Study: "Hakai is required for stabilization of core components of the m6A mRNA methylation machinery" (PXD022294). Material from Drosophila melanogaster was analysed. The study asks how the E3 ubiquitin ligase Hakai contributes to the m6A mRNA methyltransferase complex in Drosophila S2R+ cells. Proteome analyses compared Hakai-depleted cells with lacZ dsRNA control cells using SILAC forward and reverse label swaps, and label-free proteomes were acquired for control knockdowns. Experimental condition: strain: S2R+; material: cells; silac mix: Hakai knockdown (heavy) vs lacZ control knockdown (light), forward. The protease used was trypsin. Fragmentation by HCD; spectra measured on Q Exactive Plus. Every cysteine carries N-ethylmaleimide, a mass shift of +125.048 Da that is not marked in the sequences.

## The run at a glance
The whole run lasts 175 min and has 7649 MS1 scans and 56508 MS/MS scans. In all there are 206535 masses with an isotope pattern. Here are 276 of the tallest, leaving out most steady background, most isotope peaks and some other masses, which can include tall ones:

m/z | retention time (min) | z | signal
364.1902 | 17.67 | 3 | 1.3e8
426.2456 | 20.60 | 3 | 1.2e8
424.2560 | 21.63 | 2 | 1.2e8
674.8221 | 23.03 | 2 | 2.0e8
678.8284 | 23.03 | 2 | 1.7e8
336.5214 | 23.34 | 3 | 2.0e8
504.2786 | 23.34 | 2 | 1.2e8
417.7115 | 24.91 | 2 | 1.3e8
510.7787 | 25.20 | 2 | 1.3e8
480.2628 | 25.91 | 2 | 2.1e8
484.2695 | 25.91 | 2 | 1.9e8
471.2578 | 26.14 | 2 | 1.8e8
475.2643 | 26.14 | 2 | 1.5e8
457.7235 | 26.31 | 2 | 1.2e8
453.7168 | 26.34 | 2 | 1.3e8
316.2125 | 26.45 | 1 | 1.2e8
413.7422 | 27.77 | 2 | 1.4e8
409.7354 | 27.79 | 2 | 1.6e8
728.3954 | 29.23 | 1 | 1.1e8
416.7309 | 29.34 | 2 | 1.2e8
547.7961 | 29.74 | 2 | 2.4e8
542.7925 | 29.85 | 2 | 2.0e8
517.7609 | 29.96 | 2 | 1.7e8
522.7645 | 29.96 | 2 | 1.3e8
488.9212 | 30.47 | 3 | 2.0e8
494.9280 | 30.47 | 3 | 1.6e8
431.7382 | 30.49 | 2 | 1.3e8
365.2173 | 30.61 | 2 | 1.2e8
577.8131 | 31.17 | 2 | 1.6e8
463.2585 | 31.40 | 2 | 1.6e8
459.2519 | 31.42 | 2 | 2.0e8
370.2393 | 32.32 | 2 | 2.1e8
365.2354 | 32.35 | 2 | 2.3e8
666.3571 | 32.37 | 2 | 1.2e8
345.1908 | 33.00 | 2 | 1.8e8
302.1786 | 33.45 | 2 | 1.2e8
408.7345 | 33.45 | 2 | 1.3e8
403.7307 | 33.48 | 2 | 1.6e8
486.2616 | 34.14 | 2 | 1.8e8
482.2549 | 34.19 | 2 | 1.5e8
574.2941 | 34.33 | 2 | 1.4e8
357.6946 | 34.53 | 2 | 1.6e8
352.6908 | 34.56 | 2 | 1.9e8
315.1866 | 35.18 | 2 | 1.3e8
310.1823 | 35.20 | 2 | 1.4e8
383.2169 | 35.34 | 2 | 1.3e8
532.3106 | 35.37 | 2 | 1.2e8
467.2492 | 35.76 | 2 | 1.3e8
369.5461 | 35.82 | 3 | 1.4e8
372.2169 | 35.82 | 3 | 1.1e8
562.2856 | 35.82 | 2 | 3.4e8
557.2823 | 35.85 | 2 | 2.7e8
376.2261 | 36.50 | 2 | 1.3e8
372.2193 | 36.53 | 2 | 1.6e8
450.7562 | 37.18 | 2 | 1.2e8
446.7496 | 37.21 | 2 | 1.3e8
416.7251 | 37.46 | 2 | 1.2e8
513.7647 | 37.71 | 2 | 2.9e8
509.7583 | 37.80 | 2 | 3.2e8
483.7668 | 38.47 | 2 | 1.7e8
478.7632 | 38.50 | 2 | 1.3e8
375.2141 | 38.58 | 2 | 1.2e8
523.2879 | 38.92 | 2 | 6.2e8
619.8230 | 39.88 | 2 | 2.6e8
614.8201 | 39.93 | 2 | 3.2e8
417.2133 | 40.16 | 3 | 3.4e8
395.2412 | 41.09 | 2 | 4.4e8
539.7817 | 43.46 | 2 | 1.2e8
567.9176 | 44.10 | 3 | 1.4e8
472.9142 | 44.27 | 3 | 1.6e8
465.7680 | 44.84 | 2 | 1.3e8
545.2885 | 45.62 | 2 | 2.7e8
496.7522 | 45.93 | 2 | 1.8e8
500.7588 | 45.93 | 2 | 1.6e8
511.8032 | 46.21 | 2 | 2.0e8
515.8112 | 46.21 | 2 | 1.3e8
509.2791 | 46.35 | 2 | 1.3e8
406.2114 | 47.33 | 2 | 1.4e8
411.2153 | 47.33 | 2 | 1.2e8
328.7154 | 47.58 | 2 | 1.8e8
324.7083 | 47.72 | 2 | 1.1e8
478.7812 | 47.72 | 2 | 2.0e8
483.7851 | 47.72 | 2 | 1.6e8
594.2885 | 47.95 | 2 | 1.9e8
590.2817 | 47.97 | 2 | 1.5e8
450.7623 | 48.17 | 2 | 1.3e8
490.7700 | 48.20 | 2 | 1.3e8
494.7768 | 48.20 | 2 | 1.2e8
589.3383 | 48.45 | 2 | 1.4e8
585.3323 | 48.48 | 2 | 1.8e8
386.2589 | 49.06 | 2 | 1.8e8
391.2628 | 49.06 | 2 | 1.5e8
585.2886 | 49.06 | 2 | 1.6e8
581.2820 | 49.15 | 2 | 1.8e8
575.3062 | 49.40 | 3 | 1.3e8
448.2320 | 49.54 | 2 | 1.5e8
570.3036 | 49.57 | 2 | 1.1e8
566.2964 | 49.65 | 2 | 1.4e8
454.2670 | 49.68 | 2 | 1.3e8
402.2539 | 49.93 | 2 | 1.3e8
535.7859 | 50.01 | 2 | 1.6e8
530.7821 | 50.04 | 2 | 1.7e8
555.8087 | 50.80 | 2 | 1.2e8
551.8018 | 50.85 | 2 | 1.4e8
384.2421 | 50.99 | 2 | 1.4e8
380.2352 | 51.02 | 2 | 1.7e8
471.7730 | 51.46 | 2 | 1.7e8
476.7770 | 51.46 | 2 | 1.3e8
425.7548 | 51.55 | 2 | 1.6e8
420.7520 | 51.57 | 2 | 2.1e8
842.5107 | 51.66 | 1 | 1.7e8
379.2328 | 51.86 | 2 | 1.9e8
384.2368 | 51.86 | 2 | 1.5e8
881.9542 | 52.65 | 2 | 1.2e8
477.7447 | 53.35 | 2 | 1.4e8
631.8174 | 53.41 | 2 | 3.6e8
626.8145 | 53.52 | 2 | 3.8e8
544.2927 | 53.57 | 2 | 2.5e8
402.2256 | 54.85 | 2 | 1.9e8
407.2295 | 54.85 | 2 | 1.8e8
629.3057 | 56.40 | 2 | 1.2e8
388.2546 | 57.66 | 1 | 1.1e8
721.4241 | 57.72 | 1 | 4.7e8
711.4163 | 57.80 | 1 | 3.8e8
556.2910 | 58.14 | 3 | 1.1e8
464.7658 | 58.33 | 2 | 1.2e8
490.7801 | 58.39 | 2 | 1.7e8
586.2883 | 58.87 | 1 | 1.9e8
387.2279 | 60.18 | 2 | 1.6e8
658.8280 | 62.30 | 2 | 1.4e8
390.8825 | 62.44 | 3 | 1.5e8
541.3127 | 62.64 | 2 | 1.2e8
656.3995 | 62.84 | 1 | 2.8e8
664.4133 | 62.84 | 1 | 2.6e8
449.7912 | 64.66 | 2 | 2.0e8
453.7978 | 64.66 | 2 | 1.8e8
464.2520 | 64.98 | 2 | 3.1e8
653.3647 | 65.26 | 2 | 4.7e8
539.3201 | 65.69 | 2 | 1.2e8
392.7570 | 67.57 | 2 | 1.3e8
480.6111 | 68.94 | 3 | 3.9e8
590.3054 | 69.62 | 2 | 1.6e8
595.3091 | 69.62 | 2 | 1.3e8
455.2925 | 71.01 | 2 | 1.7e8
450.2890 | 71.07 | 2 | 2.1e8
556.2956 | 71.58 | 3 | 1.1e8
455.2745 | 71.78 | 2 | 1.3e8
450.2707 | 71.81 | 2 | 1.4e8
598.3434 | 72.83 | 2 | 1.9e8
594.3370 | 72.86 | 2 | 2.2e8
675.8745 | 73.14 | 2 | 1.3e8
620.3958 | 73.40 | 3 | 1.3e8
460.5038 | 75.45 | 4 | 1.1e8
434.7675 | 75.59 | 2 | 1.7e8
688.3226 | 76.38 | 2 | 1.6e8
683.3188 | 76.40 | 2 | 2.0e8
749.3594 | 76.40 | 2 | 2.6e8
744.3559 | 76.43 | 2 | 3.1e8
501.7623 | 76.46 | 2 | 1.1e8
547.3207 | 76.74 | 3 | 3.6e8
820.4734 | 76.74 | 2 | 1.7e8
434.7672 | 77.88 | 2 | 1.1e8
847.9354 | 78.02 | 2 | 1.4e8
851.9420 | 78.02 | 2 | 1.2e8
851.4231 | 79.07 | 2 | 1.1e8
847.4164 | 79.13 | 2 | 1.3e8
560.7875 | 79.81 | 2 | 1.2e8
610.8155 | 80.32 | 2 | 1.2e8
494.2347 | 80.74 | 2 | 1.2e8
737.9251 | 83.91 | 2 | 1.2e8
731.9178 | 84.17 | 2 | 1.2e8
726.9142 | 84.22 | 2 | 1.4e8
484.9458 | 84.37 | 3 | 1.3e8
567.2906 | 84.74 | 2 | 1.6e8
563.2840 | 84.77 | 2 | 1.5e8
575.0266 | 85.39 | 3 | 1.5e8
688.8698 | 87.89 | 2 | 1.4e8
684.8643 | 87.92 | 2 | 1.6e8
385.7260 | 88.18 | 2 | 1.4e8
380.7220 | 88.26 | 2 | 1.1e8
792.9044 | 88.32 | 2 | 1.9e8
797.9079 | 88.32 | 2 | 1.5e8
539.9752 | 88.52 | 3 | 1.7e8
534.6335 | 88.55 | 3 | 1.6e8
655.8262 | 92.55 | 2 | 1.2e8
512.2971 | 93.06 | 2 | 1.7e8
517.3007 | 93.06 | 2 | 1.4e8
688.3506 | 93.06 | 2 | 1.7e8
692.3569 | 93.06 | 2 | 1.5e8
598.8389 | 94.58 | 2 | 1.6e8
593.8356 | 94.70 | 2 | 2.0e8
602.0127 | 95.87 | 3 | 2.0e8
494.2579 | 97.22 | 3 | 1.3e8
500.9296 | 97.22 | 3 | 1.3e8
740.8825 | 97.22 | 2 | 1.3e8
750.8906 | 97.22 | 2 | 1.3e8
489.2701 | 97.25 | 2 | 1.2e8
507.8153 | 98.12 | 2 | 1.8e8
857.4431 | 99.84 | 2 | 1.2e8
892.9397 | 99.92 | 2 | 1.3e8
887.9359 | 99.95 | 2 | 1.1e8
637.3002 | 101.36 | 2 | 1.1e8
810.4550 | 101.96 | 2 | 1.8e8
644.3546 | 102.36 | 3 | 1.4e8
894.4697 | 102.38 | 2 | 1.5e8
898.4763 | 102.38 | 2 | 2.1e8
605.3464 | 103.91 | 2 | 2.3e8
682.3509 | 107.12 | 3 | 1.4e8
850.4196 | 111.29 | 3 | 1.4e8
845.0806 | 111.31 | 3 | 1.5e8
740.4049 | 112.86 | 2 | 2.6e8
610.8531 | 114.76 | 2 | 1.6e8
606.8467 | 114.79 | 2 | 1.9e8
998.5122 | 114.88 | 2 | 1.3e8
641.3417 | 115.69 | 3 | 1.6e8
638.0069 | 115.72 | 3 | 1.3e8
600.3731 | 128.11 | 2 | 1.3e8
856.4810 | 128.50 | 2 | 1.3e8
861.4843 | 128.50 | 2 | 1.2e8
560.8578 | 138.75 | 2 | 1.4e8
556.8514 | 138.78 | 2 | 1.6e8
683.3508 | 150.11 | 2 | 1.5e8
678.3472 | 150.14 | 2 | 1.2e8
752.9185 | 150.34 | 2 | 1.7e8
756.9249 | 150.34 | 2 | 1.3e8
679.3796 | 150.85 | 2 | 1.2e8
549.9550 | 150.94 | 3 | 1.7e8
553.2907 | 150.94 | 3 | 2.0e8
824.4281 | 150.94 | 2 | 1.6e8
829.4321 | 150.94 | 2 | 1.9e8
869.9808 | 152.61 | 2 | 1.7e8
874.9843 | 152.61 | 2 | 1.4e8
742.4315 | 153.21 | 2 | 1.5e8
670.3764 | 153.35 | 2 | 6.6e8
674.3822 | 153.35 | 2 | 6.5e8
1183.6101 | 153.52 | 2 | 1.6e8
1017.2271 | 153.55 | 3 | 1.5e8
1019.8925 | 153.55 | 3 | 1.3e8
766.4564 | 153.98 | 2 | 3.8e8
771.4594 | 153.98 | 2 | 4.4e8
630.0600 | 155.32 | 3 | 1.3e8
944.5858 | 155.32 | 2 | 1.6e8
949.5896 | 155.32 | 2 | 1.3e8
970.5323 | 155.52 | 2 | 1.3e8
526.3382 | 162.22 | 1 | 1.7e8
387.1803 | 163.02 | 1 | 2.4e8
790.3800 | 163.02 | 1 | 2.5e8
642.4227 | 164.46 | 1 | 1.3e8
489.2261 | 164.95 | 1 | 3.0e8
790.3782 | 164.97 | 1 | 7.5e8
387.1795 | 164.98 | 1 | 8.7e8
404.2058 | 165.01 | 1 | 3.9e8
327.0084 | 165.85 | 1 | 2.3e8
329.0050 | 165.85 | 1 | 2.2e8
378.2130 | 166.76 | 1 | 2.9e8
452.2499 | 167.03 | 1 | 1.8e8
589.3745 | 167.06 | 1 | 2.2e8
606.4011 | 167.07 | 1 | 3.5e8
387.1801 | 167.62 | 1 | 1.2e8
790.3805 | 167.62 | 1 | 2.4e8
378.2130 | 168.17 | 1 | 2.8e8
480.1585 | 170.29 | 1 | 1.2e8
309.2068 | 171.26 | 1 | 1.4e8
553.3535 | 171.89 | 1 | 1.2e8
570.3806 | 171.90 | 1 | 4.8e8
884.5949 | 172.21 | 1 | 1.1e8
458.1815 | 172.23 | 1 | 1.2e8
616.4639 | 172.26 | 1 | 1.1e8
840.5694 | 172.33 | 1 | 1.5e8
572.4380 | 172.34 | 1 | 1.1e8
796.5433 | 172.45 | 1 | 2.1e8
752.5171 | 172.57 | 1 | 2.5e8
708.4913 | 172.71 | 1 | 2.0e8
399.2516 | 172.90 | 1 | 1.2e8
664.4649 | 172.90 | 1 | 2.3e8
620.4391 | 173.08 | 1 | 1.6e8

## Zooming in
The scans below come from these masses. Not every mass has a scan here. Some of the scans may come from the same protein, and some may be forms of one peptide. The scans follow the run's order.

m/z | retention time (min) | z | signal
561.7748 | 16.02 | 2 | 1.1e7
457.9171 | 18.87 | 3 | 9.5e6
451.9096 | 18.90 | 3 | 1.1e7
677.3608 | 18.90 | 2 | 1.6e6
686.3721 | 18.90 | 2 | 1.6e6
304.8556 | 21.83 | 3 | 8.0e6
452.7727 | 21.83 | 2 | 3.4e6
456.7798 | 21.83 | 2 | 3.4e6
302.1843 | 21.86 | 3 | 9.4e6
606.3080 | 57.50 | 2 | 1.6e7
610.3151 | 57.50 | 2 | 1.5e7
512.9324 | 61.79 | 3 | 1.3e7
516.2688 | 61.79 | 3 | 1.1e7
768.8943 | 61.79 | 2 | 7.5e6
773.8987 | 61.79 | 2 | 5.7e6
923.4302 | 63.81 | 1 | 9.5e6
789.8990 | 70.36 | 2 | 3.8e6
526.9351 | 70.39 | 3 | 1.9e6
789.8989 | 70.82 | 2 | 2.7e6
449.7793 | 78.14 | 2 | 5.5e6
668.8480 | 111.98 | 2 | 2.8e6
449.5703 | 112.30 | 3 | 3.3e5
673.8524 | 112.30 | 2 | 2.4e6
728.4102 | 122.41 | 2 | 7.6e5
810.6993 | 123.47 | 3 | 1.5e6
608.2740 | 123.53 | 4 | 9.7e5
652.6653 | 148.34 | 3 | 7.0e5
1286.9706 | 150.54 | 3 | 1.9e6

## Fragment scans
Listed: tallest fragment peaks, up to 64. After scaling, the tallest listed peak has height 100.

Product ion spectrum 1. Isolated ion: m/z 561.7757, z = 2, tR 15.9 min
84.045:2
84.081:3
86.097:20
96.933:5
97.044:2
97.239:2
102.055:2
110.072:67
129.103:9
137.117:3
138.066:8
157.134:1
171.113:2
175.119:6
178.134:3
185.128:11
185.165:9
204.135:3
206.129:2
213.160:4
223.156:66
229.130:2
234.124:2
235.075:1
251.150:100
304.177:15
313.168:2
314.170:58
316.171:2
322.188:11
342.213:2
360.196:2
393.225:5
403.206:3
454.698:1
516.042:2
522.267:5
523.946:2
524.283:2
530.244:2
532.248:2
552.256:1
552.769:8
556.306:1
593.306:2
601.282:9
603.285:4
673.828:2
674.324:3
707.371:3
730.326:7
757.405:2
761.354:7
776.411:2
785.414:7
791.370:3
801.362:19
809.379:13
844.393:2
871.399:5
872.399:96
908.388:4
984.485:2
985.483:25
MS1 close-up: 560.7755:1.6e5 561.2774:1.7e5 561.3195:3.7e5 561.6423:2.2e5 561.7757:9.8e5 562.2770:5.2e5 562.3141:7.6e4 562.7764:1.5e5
Explained peaks: 84.045 is Imm-E-18, 86.097 is Imm-L/I, 102.055 is Imm-E, 110.072 is Imm-H, 185.128 is y1, 223.156 is a2, 251.150 is b2, 304.177 is b3-18, 314.170 is y2, 322.188 is b3, 393.225 is b4, 522.267 is b5, 530.244 is y4, 552.769 is prec-18^2, 593.306 is b6, 601.282 is y5, 730.326 is y6, 791.370 is b8-18, 801.362 is y7, 809.379 is b8, 872.399 is y8, 985.483 is y9
Call: HLAAEATDER(+10.01)
P(correct): 99%

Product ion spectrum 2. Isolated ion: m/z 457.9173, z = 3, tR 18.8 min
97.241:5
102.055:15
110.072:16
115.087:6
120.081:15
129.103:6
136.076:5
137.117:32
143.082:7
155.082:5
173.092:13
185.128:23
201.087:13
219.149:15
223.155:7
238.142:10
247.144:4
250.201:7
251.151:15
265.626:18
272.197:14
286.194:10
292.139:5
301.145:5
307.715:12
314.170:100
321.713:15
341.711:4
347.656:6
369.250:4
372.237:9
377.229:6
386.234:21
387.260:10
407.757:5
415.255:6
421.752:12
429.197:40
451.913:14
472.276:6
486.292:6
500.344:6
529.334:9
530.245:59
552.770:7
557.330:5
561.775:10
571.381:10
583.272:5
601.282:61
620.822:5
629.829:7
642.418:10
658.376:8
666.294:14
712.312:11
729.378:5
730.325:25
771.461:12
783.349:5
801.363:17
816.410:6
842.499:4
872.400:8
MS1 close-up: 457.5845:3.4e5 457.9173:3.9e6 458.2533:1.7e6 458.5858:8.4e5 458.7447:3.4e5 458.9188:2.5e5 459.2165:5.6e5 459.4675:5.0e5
Compared with scan 1, this peptide measures about 249.19 Da heavier. The peaks in common include scan 1's y1, y2, y4, y5, y6, y7 and y8. Moved by the same mass: that scan's b2 to 500.344 (b4 here), b3 to 571.381 (b5 here), b4 to 642.418 (b6 here), b5 to 771.461 (b7 here), b6 to 842.499 (b8 here).
Explained peaks: 102.055 is Imm-E, 110.072 is Imm-H, 115.087 is AA-28 internal, 143.082 is AA internal, 155.082 is AT-18 internal, 173.092 is AT internal, 185.128 is y1, 201.087 is AE internal, 223.155 is HL-28 internal, 250.201 is b2, 251.151 is HL internal, 265.626 is y4^2, 286.194 is b5^2, 292.139 is y5-18^2, 301.145 is y5^2, 314.170 is y2, 321.713 is b6^2, 369.250 is b3-18, 377.229 is b7-18^2, 386.234 is b7^2, 387.260 is b3, 421.752 is b8^2, 429.197 is y3, 451.913 is prec-18^3, 472.276 is b9^2, 500.344 is b4, 530.245 is y4, 552.770 is y10-18^2, 561.775 is y10^2, 571.381 is b5, 583.272 is y5-18, 601.282 is y5, 620.822 is y11-18^2, 629.829 is y11^2, 642.418 is b6, 712.312 is y6-18, 730.325 is y6, 771.461 is b7, 783.349 is y7-18, 801.363 is y7, 842.499 is b8, 872.400 is y8
Call: IK(+8.01)HLAAEATDER(+10.01)
P(correct): 99%

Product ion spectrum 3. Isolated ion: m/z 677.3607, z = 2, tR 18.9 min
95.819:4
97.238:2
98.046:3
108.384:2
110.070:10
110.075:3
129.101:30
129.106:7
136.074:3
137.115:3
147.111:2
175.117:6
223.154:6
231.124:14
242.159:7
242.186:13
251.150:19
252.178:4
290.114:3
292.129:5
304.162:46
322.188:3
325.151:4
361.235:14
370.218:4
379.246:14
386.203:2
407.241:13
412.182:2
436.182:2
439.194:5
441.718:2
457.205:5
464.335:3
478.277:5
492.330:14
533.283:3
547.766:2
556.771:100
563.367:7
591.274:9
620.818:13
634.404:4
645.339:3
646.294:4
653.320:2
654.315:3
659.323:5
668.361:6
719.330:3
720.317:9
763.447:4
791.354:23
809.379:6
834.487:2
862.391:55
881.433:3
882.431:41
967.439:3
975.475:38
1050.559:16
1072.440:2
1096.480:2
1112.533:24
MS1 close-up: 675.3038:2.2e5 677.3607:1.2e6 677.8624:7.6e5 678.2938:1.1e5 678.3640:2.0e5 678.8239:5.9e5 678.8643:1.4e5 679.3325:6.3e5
Explained peaks: 110.070 is Imm-H, 175.117 is y1, 223.154 is HL-28 internal, 242.186 is b2, 251.150 is HL internal, 304.162 is y2, 322.188 is HLA internal, 361.235 is b3-18, 379.246 is b3, 464.335 is a4, 492.330 is b4, 547.766 is y10-18^2, 556.771 is y10^2, 563.367 is b5, 591.274 is y5, 620.818 is y11^2, 634.404 is b6, 668.361 is prec-18^2, 720.317 is y6, 763.447 is b7, 791.354 is y7, 834.487 is b8, 862.391 is y8, 975.475 is y9, 1050.559 is b10, 1112.533 is y10
Call: IKHLAAEATDER
P(correct): 99%

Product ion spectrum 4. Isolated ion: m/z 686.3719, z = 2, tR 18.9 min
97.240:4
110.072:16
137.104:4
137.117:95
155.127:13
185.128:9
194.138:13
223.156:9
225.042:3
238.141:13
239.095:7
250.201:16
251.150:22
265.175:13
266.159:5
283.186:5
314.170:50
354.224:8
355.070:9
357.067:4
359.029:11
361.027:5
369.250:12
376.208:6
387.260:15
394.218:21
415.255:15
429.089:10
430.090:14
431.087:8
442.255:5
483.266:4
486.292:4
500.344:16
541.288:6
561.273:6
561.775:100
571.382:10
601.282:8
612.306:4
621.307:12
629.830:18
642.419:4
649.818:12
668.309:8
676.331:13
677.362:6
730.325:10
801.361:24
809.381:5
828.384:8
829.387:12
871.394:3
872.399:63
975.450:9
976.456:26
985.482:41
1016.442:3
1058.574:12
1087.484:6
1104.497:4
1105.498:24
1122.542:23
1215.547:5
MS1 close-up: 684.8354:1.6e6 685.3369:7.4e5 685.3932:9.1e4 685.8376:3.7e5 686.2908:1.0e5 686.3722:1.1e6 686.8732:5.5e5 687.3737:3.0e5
The same neutral mass as scan 2, in a different charge state and at about the same time. Shared peaks include that scan's y1, y2, y5, y6, y7, y8, y10^2 and y11^2.
Explained peaks: 110.072 is Imm-H, 185.128 is y1, 223.156 is HL-28 internal, 250.201 is b2, 251.150 is HL internal, 314.170 is y2, 369.250 is b3-18, 387.260 is b3, 500.344 is b4, 561.775 is y10^2, 571.382 is b5, 601.282 is y5, 629.830 is y11^2, 642.419 is b6, 677.362 is prec-18^2, 730.325 is y6, 801.361 is y7, 872.399 is y8, 985.482 is y9, 1058.574 is b10, 1122.542 is y10
Call: IK(+8.01)HLAAEATDER(+10.01)
P(correct): 99%

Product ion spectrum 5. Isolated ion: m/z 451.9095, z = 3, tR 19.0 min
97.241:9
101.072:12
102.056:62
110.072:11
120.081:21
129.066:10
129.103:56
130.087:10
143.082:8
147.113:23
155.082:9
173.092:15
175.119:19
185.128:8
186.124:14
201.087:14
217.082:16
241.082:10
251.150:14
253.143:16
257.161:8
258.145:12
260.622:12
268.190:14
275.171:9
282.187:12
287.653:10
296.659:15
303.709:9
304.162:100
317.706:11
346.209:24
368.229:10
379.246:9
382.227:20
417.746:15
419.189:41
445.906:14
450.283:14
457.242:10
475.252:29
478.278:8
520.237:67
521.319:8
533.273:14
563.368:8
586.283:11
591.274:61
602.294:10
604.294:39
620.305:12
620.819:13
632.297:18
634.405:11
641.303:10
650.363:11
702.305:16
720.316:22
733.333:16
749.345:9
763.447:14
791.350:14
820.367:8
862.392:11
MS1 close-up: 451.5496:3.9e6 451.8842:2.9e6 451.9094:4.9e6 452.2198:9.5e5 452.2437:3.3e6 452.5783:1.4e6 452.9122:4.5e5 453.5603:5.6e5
The same neutral mass as scan 3, at another charge and at about the same time. Shared peaks include scan 3's b7, y1, y2, y5, y6, y7, y8 and y11^2.
Explained peaks: 102.056 is Imm-E, 110.072 is Imm-H, 143.082 is AA internal, 155.082 is AT-18 internal, 173.092 is AT internal, 175.119 is y1, 185.128 is LA internal, 201.087 is AE internal, 217.082 is TD internal, 251.150 is HL internal, 260.622 is y4^2, 282.187 is b5^2, 304.162 is y2, 317.706 is b6^2, 379.246 is b3, 382.227 is b7^2, 417.746 is b8^2, 419.189 is y3, 445.906 is prec-18^3, 450.283 is KHLA internal, 520.237 is y4, 563.368 is b5, 591.274 is y5, 620.819 is y11^2, 634.405 is b6, 702.305 is y6-18, 720.316 is y6, 763.447 is b7, 791.350 is y7, 862.392 is y8
Call: IKHLAAEATDER
P(correct): 99%
Probable co-eluting peptide: AGKEFSEEEAQK, charge 3, m/z 451.55; its peaks: 129.066 is b2, 147.113 is y1, 257.161 is b3, 275.171 is y2, 346.209 is y3, 475.252 is y4, 533.273 is b5, 604.294 is y5, 620.305 is b6, 733.333 is y6, 749.345 is b7, 820.367 is y7

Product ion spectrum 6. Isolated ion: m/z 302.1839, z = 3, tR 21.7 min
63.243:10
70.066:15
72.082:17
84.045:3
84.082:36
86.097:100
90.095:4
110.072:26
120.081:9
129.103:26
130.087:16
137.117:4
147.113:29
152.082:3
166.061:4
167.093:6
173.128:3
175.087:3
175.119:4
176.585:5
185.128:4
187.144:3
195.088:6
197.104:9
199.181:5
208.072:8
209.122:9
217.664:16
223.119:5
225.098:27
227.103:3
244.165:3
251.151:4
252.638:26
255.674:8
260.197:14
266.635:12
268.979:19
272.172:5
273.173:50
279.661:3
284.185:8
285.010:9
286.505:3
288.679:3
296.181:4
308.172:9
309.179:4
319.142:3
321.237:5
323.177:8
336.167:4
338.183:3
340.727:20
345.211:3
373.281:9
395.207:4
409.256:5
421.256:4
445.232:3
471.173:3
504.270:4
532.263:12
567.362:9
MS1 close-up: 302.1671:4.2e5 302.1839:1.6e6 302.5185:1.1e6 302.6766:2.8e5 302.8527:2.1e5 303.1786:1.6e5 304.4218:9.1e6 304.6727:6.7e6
Explained peaks: 84.082 is Imm-K-17, 86.097 is Imm-L/I, 110.072 is Imm-H, 129.103 is y1-18, 130.087 is y1-17, 147.113 is y1, 167.093 is GH-28 internal, 187.144 is y3^2, 195.088 is GH internal, 197.104 is a2, 225.098 is b2, 251.151 is HL internal, 255.674 is y4^2, 260.197 is y2, 266.635 is b5^2, 273.173 is y7^3, 284.185 is y5^2, 296.181 is prec-18^3, 308.172 is HLG internal, 323.177 is b6^2, 338.183 is b3, 340.727 is y6^2, 373.281 is y3, 395.207 is b4, 409.256 is y7^2, 421.256 is LGHL internal, 445.232 is HLGH internal, 504.270 is a5, 532.263 is b5, 567.362 is y5
Call: SHLGHLLK
P(correct): 99%

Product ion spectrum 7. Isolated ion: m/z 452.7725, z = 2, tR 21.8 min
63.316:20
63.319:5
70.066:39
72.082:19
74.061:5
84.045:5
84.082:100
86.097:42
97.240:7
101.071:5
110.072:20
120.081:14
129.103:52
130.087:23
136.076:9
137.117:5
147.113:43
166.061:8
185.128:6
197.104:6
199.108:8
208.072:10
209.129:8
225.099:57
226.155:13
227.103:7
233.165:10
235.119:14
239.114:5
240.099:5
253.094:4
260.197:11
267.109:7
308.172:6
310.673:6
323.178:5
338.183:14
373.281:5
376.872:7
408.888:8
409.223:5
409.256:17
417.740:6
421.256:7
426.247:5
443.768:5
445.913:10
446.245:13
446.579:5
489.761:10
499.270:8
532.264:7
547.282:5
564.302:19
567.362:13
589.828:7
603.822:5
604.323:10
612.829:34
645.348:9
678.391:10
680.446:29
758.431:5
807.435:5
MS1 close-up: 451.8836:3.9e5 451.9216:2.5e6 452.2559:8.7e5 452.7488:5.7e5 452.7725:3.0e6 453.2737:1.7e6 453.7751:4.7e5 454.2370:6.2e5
Same neutral mass as scan 6, in a different charge state and at about the same time. The peaks in common include that scan's b3, b5, b6^2, y1, y2, y3, y5 and y7^2.
Explained peaks: 84.082 is Imm-K-17, 86.097 is Imm-L/I, 110.072 is Imm-H, 129.103 is y1-18, 130.087 is y1-17, 147.113 is y1, 197.104 is a2, 225.099 is b2, 260.197 is y2, 308.172 is HLG internal, 323.178 is b6^2, 338.183 is b3, 373.281 is y3, 409.256 is y7^2, 421.256 is LGHL internal, 443.768 is prec-18^2, 532.264 is b5, 567.362 is y5, 645.348 is b6, 680.446 is y6, 758.431 is b7
Call: SHLGHLLK
P(correct): 99%

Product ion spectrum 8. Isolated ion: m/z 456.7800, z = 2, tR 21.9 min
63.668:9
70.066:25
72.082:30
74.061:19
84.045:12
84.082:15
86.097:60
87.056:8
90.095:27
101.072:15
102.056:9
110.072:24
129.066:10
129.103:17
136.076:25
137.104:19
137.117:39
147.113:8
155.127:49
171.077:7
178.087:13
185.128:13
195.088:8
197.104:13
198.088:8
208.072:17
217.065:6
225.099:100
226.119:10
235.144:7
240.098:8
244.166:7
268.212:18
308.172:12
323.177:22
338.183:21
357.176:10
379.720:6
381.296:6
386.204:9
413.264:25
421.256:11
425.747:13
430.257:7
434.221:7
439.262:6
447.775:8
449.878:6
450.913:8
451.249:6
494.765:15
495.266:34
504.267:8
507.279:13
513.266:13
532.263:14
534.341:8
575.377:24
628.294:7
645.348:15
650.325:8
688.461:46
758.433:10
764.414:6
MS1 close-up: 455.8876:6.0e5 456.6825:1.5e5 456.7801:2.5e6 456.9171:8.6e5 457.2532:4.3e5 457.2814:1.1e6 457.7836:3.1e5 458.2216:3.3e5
Relative to scan 7, this peptide measures about 8.01 Da heavier. The peaks in common include scan 7's b2, b3, b5, b6, b6^2 and b7. Moved by the same mass: scan 7's y1 to 155.127, y2 to 268.212, y3 to 381.296, y5 to 575.377, y6 to 688.461.
Explained peaks: 86.097 is Imm-L/I, 110.072 is Imm-H, 137.117 is y1-18, 155.127 is y1, 195.088 is GH internal, 197.104 is a2, 225.099 is b2, 268.212 is y2, 308.172 is HLG internal, 323.177 is b6^2, 338.183 is b3, 379.720 is b7^2, 381.296 is y3, 413.264 is y7^2, 421.256 is LGHL internal, 447.775 is prec-18^2, 504.267 is a5, 532.263 is b5, 575.377 is y5, 645.348 is b6, 688.461 is y6, 758.433 is b7
Call: SHLGHLLK(+8.01)
P(correct): 99%

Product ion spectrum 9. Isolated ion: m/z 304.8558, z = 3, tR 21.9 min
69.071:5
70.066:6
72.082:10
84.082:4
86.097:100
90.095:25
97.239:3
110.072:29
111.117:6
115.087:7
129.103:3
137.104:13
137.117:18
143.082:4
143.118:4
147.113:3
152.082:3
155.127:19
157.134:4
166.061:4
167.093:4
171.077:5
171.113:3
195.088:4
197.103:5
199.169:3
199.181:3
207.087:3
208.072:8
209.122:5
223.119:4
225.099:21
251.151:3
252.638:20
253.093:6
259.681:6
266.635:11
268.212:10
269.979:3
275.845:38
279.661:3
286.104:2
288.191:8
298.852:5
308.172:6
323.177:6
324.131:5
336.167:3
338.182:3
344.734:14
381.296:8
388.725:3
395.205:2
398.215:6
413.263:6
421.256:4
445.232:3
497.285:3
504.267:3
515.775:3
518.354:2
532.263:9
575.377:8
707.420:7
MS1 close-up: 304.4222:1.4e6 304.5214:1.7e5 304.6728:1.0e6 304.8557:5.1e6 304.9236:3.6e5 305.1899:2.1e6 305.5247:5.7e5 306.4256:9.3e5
The same neutral mass as scan 8, in a different charge state and at about the same time. The peaks in common include that scan's b3, b5, b6^2, y1, y2, y3, y5 and y7^2.
Explained peaks: 86.097 is Imm-L/I, 110.072 is Imm-H, 137.117 is y1-18, 143.118 is LG-28 internal, 155.127 is y1, 167.093 is GH-28 internal, 171.113 is LG internal, 195.088 is GH internal, 197.103 is a2, 207.087 is b2-18, 225.099 is b2, 251.151 is HL internal, 259.681 is y4^2, 266.635 is b5^2, 268.212 is y2, 275.845 is y7^3, 288.191 is y5^2, 298.852 is prec-18^3, 308.172 is HLG internal, 323.177 is b6^2, 338.182 is b3, 344.734 is y6^2, 381.296 is y3, 395.205 is b4, 413.263 is y7^2, 421.256 is LGHL internal, 445.232 is HLGH internal, 504.267 is a5, 518.354 is y4, 532.263 is b5, 575.377 is y5
Call: SHLGHLLK(+8.01)
P(correct): 99%

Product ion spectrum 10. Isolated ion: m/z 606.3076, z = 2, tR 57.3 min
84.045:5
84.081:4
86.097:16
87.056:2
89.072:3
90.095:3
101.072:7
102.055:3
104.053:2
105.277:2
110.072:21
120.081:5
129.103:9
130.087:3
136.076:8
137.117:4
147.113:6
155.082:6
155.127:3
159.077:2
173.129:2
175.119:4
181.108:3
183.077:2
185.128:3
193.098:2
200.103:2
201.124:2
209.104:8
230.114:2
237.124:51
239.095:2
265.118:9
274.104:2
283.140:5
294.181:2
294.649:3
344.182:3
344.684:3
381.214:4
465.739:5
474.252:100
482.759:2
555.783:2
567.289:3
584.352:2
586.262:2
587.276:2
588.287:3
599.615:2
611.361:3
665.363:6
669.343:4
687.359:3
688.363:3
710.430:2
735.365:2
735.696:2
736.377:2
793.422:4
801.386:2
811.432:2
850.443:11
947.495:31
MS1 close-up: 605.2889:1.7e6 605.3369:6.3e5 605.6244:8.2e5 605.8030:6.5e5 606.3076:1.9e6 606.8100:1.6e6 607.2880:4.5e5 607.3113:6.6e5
Explained peaks: 84.045 is Imm-Q-17, 84.081 is Imm-K-17, 101.072 is Imm-Q, 120.081 is Imm-F, 129.103 is y1-18, 130.087 is y1-17, 136.076 is Imm-Y, 147.113 is y1, 155.082 is PG internal, 237.124 is a2, 265.118 is b2, 283.140 is PGQ internal, 294.181 is y2, 381.214 is y3, 465.739 is y9-17^2, 474.252 is y9^2, 555.783 is y10^2, 567.289 is PGQGQV internal, 586.262 is b6-18, 665.363 is y6, 793.422 is y7, 850.443 is y8, 947.495 is y9
Call: TYPGQGQVSFK
P(correct): 99%

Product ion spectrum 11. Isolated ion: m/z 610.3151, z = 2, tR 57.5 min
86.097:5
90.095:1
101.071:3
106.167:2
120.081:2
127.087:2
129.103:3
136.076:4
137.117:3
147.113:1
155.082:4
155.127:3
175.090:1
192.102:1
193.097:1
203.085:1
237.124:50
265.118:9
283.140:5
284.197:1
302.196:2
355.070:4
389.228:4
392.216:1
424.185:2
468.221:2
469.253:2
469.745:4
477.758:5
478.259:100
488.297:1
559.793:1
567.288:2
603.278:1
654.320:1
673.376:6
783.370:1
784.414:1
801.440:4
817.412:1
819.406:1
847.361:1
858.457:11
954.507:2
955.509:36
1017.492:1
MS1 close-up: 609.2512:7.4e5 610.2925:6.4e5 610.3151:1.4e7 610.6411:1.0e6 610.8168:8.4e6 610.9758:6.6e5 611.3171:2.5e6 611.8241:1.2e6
Compared with scan 10, the neutral mass is about 8.02 Da heavier. The peaks in common include scan 10's b2. Moved by the same mass: scan 10's y1 to 155.127, y2 to 302.196, y3 to 389.228, y6 to 673.376, y7 to 801.440.
Explained peaks: 101.071 is Imm-Q, 120.081 is Imm-F, 127.087 is PG-28 internal, 136.076 is Imm-Y, 137.117 is y1-18, 155.082 is PG internal, 155.127 is y1, 237.124 is a2, 265.118 is b2, 283.140 is PGQ internal, 302.196 is y2, 389.228 is y3, 392.216 is y7-18^2, 468.221 is PGQGQ internal, 469.253 is y9-18^2, 469.745 is y9-17^2, 478.259 is y9^2, 488.297 is y4, 559.793 is y10^2, 567.288 is PGQGQV internal, 673.376 is y6, 784.414 is y7-17, 801.440 is y7, 858.457 is y8, 955.509 is y9
Call: TYPGQGQVSFK(+8.01)
P(correct): 99%

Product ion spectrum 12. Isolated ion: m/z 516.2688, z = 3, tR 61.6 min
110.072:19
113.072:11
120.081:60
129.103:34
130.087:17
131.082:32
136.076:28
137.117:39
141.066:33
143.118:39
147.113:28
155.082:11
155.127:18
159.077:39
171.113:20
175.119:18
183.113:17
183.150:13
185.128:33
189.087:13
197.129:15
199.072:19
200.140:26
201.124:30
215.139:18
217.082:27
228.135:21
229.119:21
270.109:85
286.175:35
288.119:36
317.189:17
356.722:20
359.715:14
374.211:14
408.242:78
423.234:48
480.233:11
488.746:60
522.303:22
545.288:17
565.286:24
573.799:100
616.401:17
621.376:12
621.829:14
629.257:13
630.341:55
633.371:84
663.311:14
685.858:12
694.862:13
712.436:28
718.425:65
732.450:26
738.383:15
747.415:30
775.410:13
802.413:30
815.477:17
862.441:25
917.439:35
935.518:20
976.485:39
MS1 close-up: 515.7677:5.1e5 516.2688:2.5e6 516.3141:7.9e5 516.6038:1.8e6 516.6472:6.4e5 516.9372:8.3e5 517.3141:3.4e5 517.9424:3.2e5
Explained peaks: 110.072 is Imm-H, 131.082 is a2, 141.066 is b2-18, 143.118 is LG-28 internal, 159.077 is b2, 171.113 is LG internal, 185.128 is y1, 189.087 is SE-28 internal, 199.072 is SE-18 internal, 200.140 is IN-28 internal, 217.082 is SE internal, 228.135 is IN internal, 270.109 is b3-18, 286.175 is y2, 288.119 is b3, 317.189 is y5^2, 374.211 is y6^2, 423.234 is y3, 480.233 is y8-17^2, 488.746 is y8^2, 545.288 is y9^2, 565.286 is y10-17^2, 573.799 is y10^2, 621.829 is y11-17^2, 630.341 is y11^2, 633.371 is y5, 685.858 is y12-18^2, 694.862 is y12^2, 738.383 is y13^2, 747.415 is y6, 862.441 is y7, 976.485 is y8
Call: ASELGINDNPIHTR(+10.01)
P(correct): 99%

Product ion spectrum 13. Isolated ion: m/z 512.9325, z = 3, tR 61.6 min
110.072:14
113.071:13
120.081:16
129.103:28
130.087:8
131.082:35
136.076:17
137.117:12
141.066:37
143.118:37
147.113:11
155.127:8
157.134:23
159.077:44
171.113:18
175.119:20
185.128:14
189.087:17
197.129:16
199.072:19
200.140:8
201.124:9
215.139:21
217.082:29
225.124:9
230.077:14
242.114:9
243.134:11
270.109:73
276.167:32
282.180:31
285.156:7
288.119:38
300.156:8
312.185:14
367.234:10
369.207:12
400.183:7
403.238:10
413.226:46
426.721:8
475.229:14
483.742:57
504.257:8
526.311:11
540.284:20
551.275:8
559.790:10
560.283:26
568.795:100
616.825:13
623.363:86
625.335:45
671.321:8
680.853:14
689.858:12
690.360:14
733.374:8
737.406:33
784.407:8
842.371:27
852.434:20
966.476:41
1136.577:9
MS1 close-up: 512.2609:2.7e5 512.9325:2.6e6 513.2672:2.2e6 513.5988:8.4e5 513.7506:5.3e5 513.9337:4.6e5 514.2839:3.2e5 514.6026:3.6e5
Against scan 12, the neutral mass is about 10.01 Da lighter. The peaks in common include that scan's b2 and b3. Shifted by that mass, divided by the ion's charge: that scan's y1 to 175.119, y2 to 276.167, y3 to 413.226, y5 to 623.363, y5^2 to 312.185.
Explained peaks: 110.072 is Imm-H, 131.082 is a2, 141.066 is b2-18, 143.118 is LG-28 internal, 159.077 is b2, 171.113 is LG internal, 175.119 is y1, 189.087 is SE-28 internal, 199.072 is SE-18 internal, 215.139 is EL-28 internal, 217.082 is SE internal, 225.124 is EL-18 internal, 230.077 is ND internal, 243.134 is EL internal, 270.109 is b3-18, 276.167 is y2, 285.156 is GIN internal, 288.119 is b3, 300.156 is ELG internal, 312.185 is y5^2, 369.207 is y6^2, 400.183 is GIND internal, 413.226 is y3, 426.721 is y7^2, 475.229 is y8-17^2, 483.742 is y8^2, 526.311 is y4, 540.284 is y9^2, 559.790 is y10-18^2, 560.283 is y10-17^2, 568.795 is y10^2, 616.825 is y11-17^2, 623.363 is y5, 625.335 is y11^2, 680.853 is y12-18^2, 689.858 is y12^2, 690.360 is y12^2 M+1, 733.374 is y13^2, 737.406 is y6, 852.434 is y7, 966.476 is y8, 1136.577 is y10
Call: ASELGINDNPIHTR
P(correct): 99%

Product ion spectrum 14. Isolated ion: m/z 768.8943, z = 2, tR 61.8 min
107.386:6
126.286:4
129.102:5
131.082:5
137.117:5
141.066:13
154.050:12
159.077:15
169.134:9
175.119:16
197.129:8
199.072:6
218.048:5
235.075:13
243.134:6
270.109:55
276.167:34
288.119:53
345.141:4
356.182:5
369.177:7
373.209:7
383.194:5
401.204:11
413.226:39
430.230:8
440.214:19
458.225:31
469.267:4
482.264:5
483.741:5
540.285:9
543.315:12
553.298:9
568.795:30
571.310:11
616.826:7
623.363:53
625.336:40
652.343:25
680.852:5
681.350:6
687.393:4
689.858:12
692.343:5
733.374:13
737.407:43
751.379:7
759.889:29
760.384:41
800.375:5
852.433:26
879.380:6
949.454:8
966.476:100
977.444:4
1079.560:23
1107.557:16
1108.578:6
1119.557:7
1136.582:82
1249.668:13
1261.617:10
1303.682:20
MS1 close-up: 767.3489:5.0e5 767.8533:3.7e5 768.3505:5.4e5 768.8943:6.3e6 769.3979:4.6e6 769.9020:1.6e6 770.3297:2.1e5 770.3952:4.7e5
Same neutral mass as scan 13, in a different charge state and at about the same time. Recurring here: scan 13's y8, y8^2, y9^2, y10, y10^2, y11^2, y12^2 and y13^2.
Explained peaks: 131.082 is a2, 141.066 is b2-18, 159.077 is b2, 175.119 is y1, 243.134 is EL internal, 270.109 is b3-18, 276.167 is y2, 288.119 is b3, 373.209 is a4, 383.194 is b4-18, 401.204 is b4, 413.226 is y3, 430.230 is a5, 440.214 is b5-18, 458.225 is b5, 483.741 is y8^2, 540.285 is y9^2, 543.315 is a6, 553.298 is b6-18, 568.795 is y10^2, 571.310 is b6, 616.826 is y11-17^2, 623.363 is y5, 625.336 is y11^2, 680.852 is y12-18^2, 681.350 is y12-17^2, 689.858 is y12^2, 733.374 is y13^2, 737.407 is y6, 759.889 is prec-18^2, 760.384 is prec-17^2, 800.375 is b8, 852.433 is y7, 949.454 is y8-17, 966.476 is y8, 1079.560 is y9, 1119.557 is y10-17, 1136.582 is y10, 1249.668 is y11, 1261.617 is b12
Call: ASELGINDNPIHTR
P(correct): 99%

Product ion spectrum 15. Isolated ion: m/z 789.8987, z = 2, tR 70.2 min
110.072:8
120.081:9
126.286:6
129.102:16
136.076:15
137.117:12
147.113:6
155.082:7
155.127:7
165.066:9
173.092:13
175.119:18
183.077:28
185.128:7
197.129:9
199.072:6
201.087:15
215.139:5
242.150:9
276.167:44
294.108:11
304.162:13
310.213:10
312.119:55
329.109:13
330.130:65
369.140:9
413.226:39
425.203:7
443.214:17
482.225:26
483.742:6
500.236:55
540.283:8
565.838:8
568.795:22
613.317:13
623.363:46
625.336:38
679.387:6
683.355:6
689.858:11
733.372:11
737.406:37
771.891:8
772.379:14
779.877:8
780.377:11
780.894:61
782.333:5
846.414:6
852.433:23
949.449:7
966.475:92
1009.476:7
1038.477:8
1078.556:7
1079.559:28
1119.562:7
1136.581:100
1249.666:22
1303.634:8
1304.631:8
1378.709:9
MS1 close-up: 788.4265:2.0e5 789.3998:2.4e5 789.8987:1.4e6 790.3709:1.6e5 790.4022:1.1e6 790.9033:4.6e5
Against scan 13, this peptide measures about 42.01 Da heavier. The peaks in common include scan 13's y8, y8^2, y9^2, y10, y10^2, y11^2, y12^2 and y13^2. Shifted by that mass: scan 13's b2 to 201.087, b3 to 330.130.
Explained peaks: 110.072 is Imm-H, 173.092 is a2, 175.119 is y1, 183.077 is b2-18, 201.087 is b2, 276.167 is y2, 312.119 is b3-18, 330.130 is b3, 413.226 is y3, 425.203 is b4-18, 443.214 is b4, 482.225 is b5-18, 483.742 is y8^2, 500.236 is b5, 540.283 is y9^2, 568.795 is y10^2, 613.317 is b6, 623.363 is y5, 625.336 is y11^2, 689.858 is y12^2, 733.372 is y13^2, 737.406 is y6, 780.894 is prec-18^2, 852.433 is y7, 949.449 is y8-17, 966.475 is y8, 1079.559 is y9, 1119.562 is y10-17, 1136.581 is y10, 1249.666 is y11, 1303.634 is b12, 1304.631 is b12 M+1, 1378.709 is y12
Call: (+42.01)-ASELGINDNPIHTR
P(correct): 85%
Could also be: none of these, 15%

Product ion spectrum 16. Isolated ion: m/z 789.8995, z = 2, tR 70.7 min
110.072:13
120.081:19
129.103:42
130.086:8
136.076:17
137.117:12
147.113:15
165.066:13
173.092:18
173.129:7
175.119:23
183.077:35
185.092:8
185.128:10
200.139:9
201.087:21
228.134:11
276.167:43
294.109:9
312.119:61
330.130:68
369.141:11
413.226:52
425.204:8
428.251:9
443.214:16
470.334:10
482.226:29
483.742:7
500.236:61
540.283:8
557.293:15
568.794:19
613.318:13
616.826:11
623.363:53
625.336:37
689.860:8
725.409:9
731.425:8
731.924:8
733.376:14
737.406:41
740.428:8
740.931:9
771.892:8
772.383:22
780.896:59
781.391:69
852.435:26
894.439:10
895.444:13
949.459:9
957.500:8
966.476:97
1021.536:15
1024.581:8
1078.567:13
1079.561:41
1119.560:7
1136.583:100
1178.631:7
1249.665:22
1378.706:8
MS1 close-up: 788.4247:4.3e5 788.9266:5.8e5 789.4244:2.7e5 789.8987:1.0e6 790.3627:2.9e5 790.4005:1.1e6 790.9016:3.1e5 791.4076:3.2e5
Same precursor as scan 15. Recurring here: that scan's y9^2, y10, y10^2, y11, y11^2, y12, y12^2 and y13^2.
Explained peaks: 110.072 is Imm-H, 173.092 is a2, 175.119 is y1, 183.077 is b2-18, 200.139 is IN-28 internal, 201.087 is b2, 228.134 is IN internal, 276.167 is y2, 312.119 is b3-18, 330.130 is b3, 413.226 is y3, 425.204 is b4-18, 443.214 is b4, 482.226 is b5-18, 483.742 is y8^2, 500.236 is b5, 540.283 is y9^2, 568.794 is y10^2, 613.318 is b6, 616.826 is y11-17^2, 623.363 is y5, 625.336 is y11^2, 689.860 is y12^2, 733.376 is y13^2, 737.406 is y6, 780.896 is prec-18^2, 781.391 is prec-17^2, 852.435 is y7, 966.476 is y8, 1079.561 is y9, 1119.560 is y10-17, 1136.583 is y10, 1249.665 is y11, 1378.706 is y12
Call: (+42.01)-ASELGINDNPIHTR
P(correct): 85%
Could also be: none of these, 15%

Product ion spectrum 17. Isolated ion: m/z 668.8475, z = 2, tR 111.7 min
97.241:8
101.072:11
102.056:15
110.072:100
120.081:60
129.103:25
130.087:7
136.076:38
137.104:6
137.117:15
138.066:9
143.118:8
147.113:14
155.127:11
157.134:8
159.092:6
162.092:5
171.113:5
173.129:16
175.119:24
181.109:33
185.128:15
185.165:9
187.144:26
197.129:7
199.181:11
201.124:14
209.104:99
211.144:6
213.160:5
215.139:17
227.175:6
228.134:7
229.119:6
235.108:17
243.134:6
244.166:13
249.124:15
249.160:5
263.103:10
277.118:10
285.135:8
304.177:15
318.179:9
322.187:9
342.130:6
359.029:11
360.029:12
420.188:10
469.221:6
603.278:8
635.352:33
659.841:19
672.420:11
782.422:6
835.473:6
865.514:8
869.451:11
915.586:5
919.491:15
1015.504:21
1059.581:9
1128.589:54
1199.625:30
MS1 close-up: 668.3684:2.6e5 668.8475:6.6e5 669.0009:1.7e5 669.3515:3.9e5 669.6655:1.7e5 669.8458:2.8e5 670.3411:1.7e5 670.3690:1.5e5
Explained peaks: 110.072 is Imm-H, 157.134 is AL-28 internal, 159.092 is Imm-W, 175.119 is y1, 181.109 is a2, 185.128 is AL internal, 201.124 is DI-28 internal, 209.104 is b2, 229.119 is DI internal, 304.177 is b3-18, 322.187 is b3, 659.841 is prec-18^2, 672.420 is y5, 1015.504 is y7, 1128.589 is y8, 1199.625 is y9
Call: HALCDIWVVR
P(correct): 99%

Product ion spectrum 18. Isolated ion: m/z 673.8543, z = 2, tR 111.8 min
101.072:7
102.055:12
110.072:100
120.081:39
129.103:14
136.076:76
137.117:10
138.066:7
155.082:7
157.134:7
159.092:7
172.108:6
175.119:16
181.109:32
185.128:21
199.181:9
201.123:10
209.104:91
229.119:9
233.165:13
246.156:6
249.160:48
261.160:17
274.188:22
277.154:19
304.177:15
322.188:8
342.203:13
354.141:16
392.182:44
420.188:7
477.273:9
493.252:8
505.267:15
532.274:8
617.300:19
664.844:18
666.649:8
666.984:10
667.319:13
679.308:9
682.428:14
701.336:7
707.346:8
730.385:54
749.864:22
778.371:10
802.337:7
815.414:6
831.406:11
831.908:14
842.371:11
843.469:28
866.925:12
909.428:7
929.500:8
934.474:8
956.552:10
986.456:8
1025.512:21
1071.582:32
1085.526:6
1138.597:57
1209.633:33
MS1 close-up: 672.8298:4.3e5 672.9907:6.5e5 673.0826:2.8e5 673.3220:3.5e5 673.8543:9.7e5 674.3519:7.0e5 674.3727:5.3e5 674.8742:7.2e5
Against scan 17, this peptide measures about 10.01 Da heavier. Recurring here: scan 17's b2 and b3. Moved by the same mass: scan 17's y1 to 185.128, y5 to 682.428, y7 to 1025.512, y8 to 1138.597, y9 to 1209.633.
Explained peaks: 110.072 is Imm-H, 159.092 is Imm-W, 181.109 is a2, 185.128 is y1, 209.104 is b2, 304.177 is b3-18, 322.188 is b3, 664.844 is prec-18^2, 682.428 is y5, 1025.512 is y7, 1138.597 is y8, 1209.633 is y9
Call: HALCDIWVVR(+10.01)
P(correct): 99%

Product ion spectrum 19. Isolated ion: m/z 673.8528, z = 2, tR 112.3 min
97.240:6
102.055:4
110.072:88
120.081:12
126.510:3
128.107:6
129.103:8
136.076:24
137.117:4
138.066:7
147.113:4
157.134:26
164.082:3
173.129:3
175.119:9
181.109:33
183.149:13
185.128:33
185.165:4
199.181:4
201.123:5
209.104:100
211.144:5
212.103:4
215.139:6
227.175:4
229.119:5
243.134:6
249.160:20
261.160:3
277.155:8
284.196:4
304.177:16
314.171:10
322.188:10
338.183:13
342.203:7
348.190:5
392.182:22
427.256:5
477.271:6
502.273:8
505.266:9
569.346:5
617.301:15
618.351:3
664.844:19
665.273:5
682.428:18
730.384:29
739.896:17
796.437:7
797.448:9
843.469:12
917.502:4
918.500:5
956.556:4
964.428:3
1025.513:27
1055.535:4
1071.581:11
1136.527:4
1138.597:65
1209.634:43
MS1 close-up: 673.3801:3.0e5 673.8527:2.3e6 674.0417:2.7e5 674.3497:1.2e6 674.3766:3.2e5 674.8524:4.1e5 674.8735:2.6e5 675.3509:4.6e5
The same precursor as scan 18 and at about the same time. The peaks in common include scan 18's b2, b3, y1, y5, y7, y8 and y9.
Explained peaks: 110.072 is Imm-H, 181.109 is a2, 185.128 is y1, 201.123 is DI-28 internal, 209.104 is b2, 229.119 is DI internal, 284.196 is y2, 304.177 is b3-18, 322.188 is b3, 569.346 is y4, 664.844 is prec-18^2, 665.273 is b5, 682.428 is y5, 797.448 is y6, 964.428 is b7, 1025.513 is y7, 1138.597 is y8, 1209.634 is y9
Call: HALCDIWVVR(+10.01)
P(correct): 99%

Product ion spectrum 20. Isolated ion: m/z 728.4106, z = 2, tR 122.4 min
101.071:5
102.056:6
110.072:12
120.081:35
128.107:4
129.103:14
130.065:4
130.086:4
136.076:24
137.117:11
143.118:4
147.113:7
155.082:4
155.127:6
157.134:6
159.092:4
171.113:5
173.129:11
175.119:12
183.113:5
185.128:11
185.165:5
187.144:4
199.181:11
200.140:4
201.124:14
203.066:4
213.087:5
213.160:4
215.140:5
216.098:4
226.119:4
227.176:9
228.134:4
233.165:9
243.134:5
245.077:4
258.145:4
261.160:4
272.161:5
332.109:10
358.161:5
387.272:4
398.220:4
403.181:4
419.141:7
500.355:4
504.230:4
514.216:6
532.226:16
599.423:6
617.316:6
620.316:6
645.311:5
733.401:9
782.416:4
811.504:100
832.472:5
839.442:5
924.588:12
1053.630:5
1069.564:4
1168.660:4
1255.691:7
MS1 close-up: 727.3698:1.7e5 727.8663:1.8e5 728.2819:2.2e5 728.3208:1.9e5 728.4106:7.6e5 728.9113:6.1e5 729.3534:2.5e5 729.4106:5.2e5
Explained peaks: 102.056 is Imm-E, 173.129 is a2, 175.119 is y1, 183.113 is b2-18, 201.124 is b2, 332.109 is SDE internal, 358.161 is DEI internal, 387.272 is y3, 403.181 is b4, 419.141 is SSDE internal, 500.355 is y4, 504.230 is a5, 514.216 is b5-18, 532.226 is b5, 599.423 is y5, 617.316 is a6, 645.311 is b6, 811.504 is y7, 924.588 is y8, 1053.630 is y9, 1168.660 is y10, 1255.691 is y11
Call: LSSDEIPDVILVR
P(correct): 99%

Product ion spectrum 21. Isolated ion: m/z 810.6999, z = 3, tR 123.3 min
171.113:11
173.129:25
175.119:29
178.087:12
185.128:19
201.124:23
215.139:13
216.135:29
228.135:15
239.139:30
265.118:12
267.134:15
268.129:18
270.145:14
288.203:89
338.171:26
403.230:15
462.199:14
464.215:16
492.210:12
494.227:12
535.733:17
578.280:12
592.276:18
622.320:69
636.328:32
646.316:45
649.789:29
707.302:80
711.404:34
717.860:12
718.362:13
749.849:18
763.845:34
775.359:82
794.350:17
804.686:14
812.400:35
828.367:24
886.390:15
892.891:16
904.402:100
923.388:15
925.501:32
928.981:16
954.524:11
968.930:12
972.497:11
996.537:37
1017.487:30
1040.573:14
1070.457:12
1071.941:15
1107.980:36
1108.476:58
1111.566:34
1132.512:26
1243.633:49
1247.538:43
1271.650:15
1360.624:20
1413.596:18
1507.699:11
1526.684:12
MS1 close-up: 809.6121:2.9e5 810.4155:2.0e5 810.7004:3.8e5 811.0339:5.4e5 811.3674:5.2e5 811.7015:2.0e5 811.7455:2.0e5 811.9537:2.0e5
Explained peaks: 175.119 is y1, 216.135 is b2, 288.203 is y2, 403.230 is y3, 462.199 is b7^2, 494.227 is b4, 535.733 is b8^2, 592.276 is b9^2, 646.316 is y5, 649.789 is b10^2, 707.302 is b11^2, 763.845 is b12^2, 775.359 is y6, 794.350 is b6, 828.367 is b13^2, 886.390 is y7-18, 892.891 is b14^2, 904.402 is y7, 923.388 is b7, 968.930 is y15^2, 1017.487 is y8, 1070.457 is b8, 1071.941 is b17^2, 1107.980 is y17^2, 1108.476 is y17^2 M+1, 1132.512 is y9, 1247.538 is y10, 1360.624 is y11, 1413.596 is b11, 1507.699 is y12, 1526.684 is b12
Call: SKYDYHEFLDDLEENEDIR
P(correct): 99%

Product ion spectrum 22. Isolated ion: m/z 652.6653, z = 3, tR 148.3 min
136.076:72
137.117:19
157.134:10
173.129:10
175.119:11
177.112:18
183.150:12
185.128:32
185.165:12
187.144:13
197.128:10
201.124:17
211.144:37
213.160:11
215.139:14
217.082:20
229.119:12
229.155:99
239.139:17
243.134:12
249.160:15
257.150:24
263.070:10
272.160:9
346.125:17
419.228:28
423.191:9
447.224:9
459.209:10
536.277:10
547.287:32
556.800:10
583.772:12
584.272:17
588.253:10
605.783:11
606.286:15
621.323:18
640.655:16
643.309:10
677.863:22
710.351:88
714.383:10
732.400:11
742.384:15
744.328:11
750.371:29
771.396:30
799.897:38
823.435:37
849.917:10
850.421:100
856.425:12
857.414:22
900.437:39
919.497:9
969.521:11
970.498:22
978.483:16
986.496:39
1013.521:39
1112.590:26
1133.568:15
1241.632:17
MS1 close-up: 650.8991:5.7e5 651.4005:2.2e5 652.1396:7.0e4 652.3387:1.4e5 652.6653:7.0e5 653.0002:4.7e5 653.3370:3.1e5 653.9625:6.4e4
Explained peaks: 136.076 is Imm-Y, 423.191 is y3, 536.277 is y4, 714.383 is b6-18, 732.400 is b6, 750.371 is y6, 978.483 is b8
Call: QLVEYVVM(+15.99)DIDVIM(+15.99)EK
P(correct): 90%

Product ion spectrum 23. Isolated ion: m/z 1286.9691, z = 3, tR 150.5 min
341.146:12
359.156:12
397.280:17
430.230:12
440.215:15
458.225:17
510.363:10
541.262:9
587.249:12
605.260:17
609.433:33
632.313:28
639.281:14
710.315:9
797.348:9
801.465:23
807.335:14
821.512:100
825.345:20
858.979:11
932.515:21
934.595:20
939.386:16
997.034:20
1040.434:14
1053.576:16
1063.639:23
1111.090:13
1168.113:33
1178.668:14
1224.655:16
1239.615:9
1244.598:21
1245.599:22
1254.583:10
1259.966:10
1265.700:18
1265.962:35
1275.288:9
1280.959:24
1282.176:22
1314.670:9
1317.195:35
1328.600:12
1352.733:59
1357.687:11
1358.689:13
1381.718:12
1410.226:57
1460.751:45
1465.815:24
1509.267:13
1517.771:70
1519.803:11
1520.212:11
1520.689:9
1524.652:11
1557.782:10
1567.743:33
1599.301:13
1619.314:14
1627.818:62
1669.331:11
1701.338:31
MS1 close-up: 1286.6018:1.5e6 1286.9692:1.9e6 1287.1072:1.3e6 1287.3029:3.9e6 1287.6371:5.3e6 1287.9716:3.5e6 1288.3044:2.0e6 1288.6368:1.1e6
Explained peaks: 341.146 is b4-18, 359.156 is b4, 397.280 is y3, 430.230 is a5, 440.215 is b5-18, 458.225 is b5, 510.363 is y4, 541.262 is b6-64, 587.249 is b6-18, 605.260 is b6, 609.433 is y5, 797.348 is a8, 801.465 is y14^2, 807.335 is b8-18, 821.512 is y7, 825.345 is b8, 858.979 is y15^2, 932.515 is y16^2, 934.595 is y8, 939.386 is b9, 997.034 is y17^2, 1040.434 is b10, 1053.576 is y18^2, 1063.639 is y9, 1111.090 is y19^2, 1168.113 is y20^2, 1178.668 is y10, 1224.655 is y21^2, 1265.700 is y11, 1280.959 is prec-18^3, 1317.195 is y23^2, 1352.733 is y12, 1381.718 is y24^2, 1410.226 is y25^2, 1460.751 is y26^2, 1465.815 is y13, 1509.267 is y27-17^2, 1517.771 is y27^2, 1524.652 is b15, 1599.301 is y28^2, 1619.314 is y29-17^2, 1627.818 is y29^2, 1669.331 is y30-64^2, 1701.338 is y30^2
Call: VGDSVM(+15.99)GYNTGEANINDLEFDK(+8.01)LSSDEIPDVILVR(+10.01)
P(correct): 99%

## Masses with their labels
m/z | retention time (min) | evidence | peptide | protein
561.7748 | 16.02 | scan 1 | HLAAEATDER(+10.01) | Nmd3
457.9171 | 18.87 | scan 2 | IK(+8.01)HLAAEATDER(+10.01) | Nmd3
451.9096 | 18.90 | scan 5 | IKHLAAEATDER | Nmd3
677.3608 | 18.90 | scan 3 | IKHLAAEATDER | Nmd3
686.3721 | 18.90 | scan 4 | IK(+8.01)HLAAEATDER(+10.01) | Nmd3
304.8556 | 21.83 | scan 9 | SHLGHLLK(+8.01) | Nmd3
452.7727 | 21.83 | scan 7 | SHLGHLLK | Nmd3
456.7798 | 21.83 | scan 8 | SHLGHLLK(+8.01) | Nmd3
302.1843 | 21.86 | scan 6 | SHLGHLLK | Nmd3
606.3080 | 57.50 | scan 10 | TYPGQGQVSFK | Nmd3
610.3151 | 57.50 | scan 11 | TYPGQGQVSFK(+8.01) | Nmd3
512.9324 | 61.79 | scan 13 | ASELGINDNPIHTR | Nmd3
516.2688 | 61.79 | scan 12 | ASELGINDNPIHTR(+10.01) | Nmd3
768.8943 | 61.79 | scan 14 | ASELGINDNPIHTR | Nmd3
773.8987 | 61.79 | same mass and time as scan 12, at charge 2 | ASELGINDNPIHTR(+10.01) | Nmd3
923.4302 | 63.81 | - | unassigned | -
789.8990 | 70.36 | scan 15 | (+42.01)-ASELGINDNPIHTR | Nmd3
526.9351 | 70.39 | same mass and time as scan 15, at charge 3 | (+42.01)-ASELGINDNPIHTR | Nmd3
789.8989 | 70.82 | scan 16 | (+42.01)-ASELGINDNPIHTR | Nmd3
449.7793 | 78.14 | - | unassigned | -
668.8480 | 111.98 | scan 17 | HALCDIWVVR | Nmd3
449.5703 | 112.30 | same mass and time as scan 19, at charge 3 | HALCDIWVVR(+10.01) | Nmd3
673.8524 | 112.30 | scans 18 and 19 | HALCDIWVVR(+10.01) | Nmd3
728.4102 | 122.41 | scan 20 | LSSDEIPDVILVR | Nmd3
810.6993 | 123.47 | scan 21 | SKYDYHEFLDDLEENEDIR | Nmd3
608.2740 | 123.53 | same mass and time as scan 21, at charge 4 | SKYDYHEFLDDLEENEDIR | Nmd3
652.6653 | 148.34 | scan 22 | QLVEYVVM(+15.99)DIDVIM(+15.99)EK | Nmd3
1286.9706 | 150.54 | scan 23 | VGDSVM(+15.99)GYNTGEANINDLEFDK(+8.01)LSSDEIPDVILVR(+10.01) | Nmd3

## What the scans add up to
- Scans 1, 2, 3, 4, 5, 6, 7, 8, 9, 10, 11, 12, 13, 14, 15, 16, 17, 18, 19, 20, 21, 22 and 23: 10 peptides of 60S ribosomal export protein NMD3 (Nmd3, O46050). These scans cover residues 321-336, 340-417 and 433-463 of its 521 residues.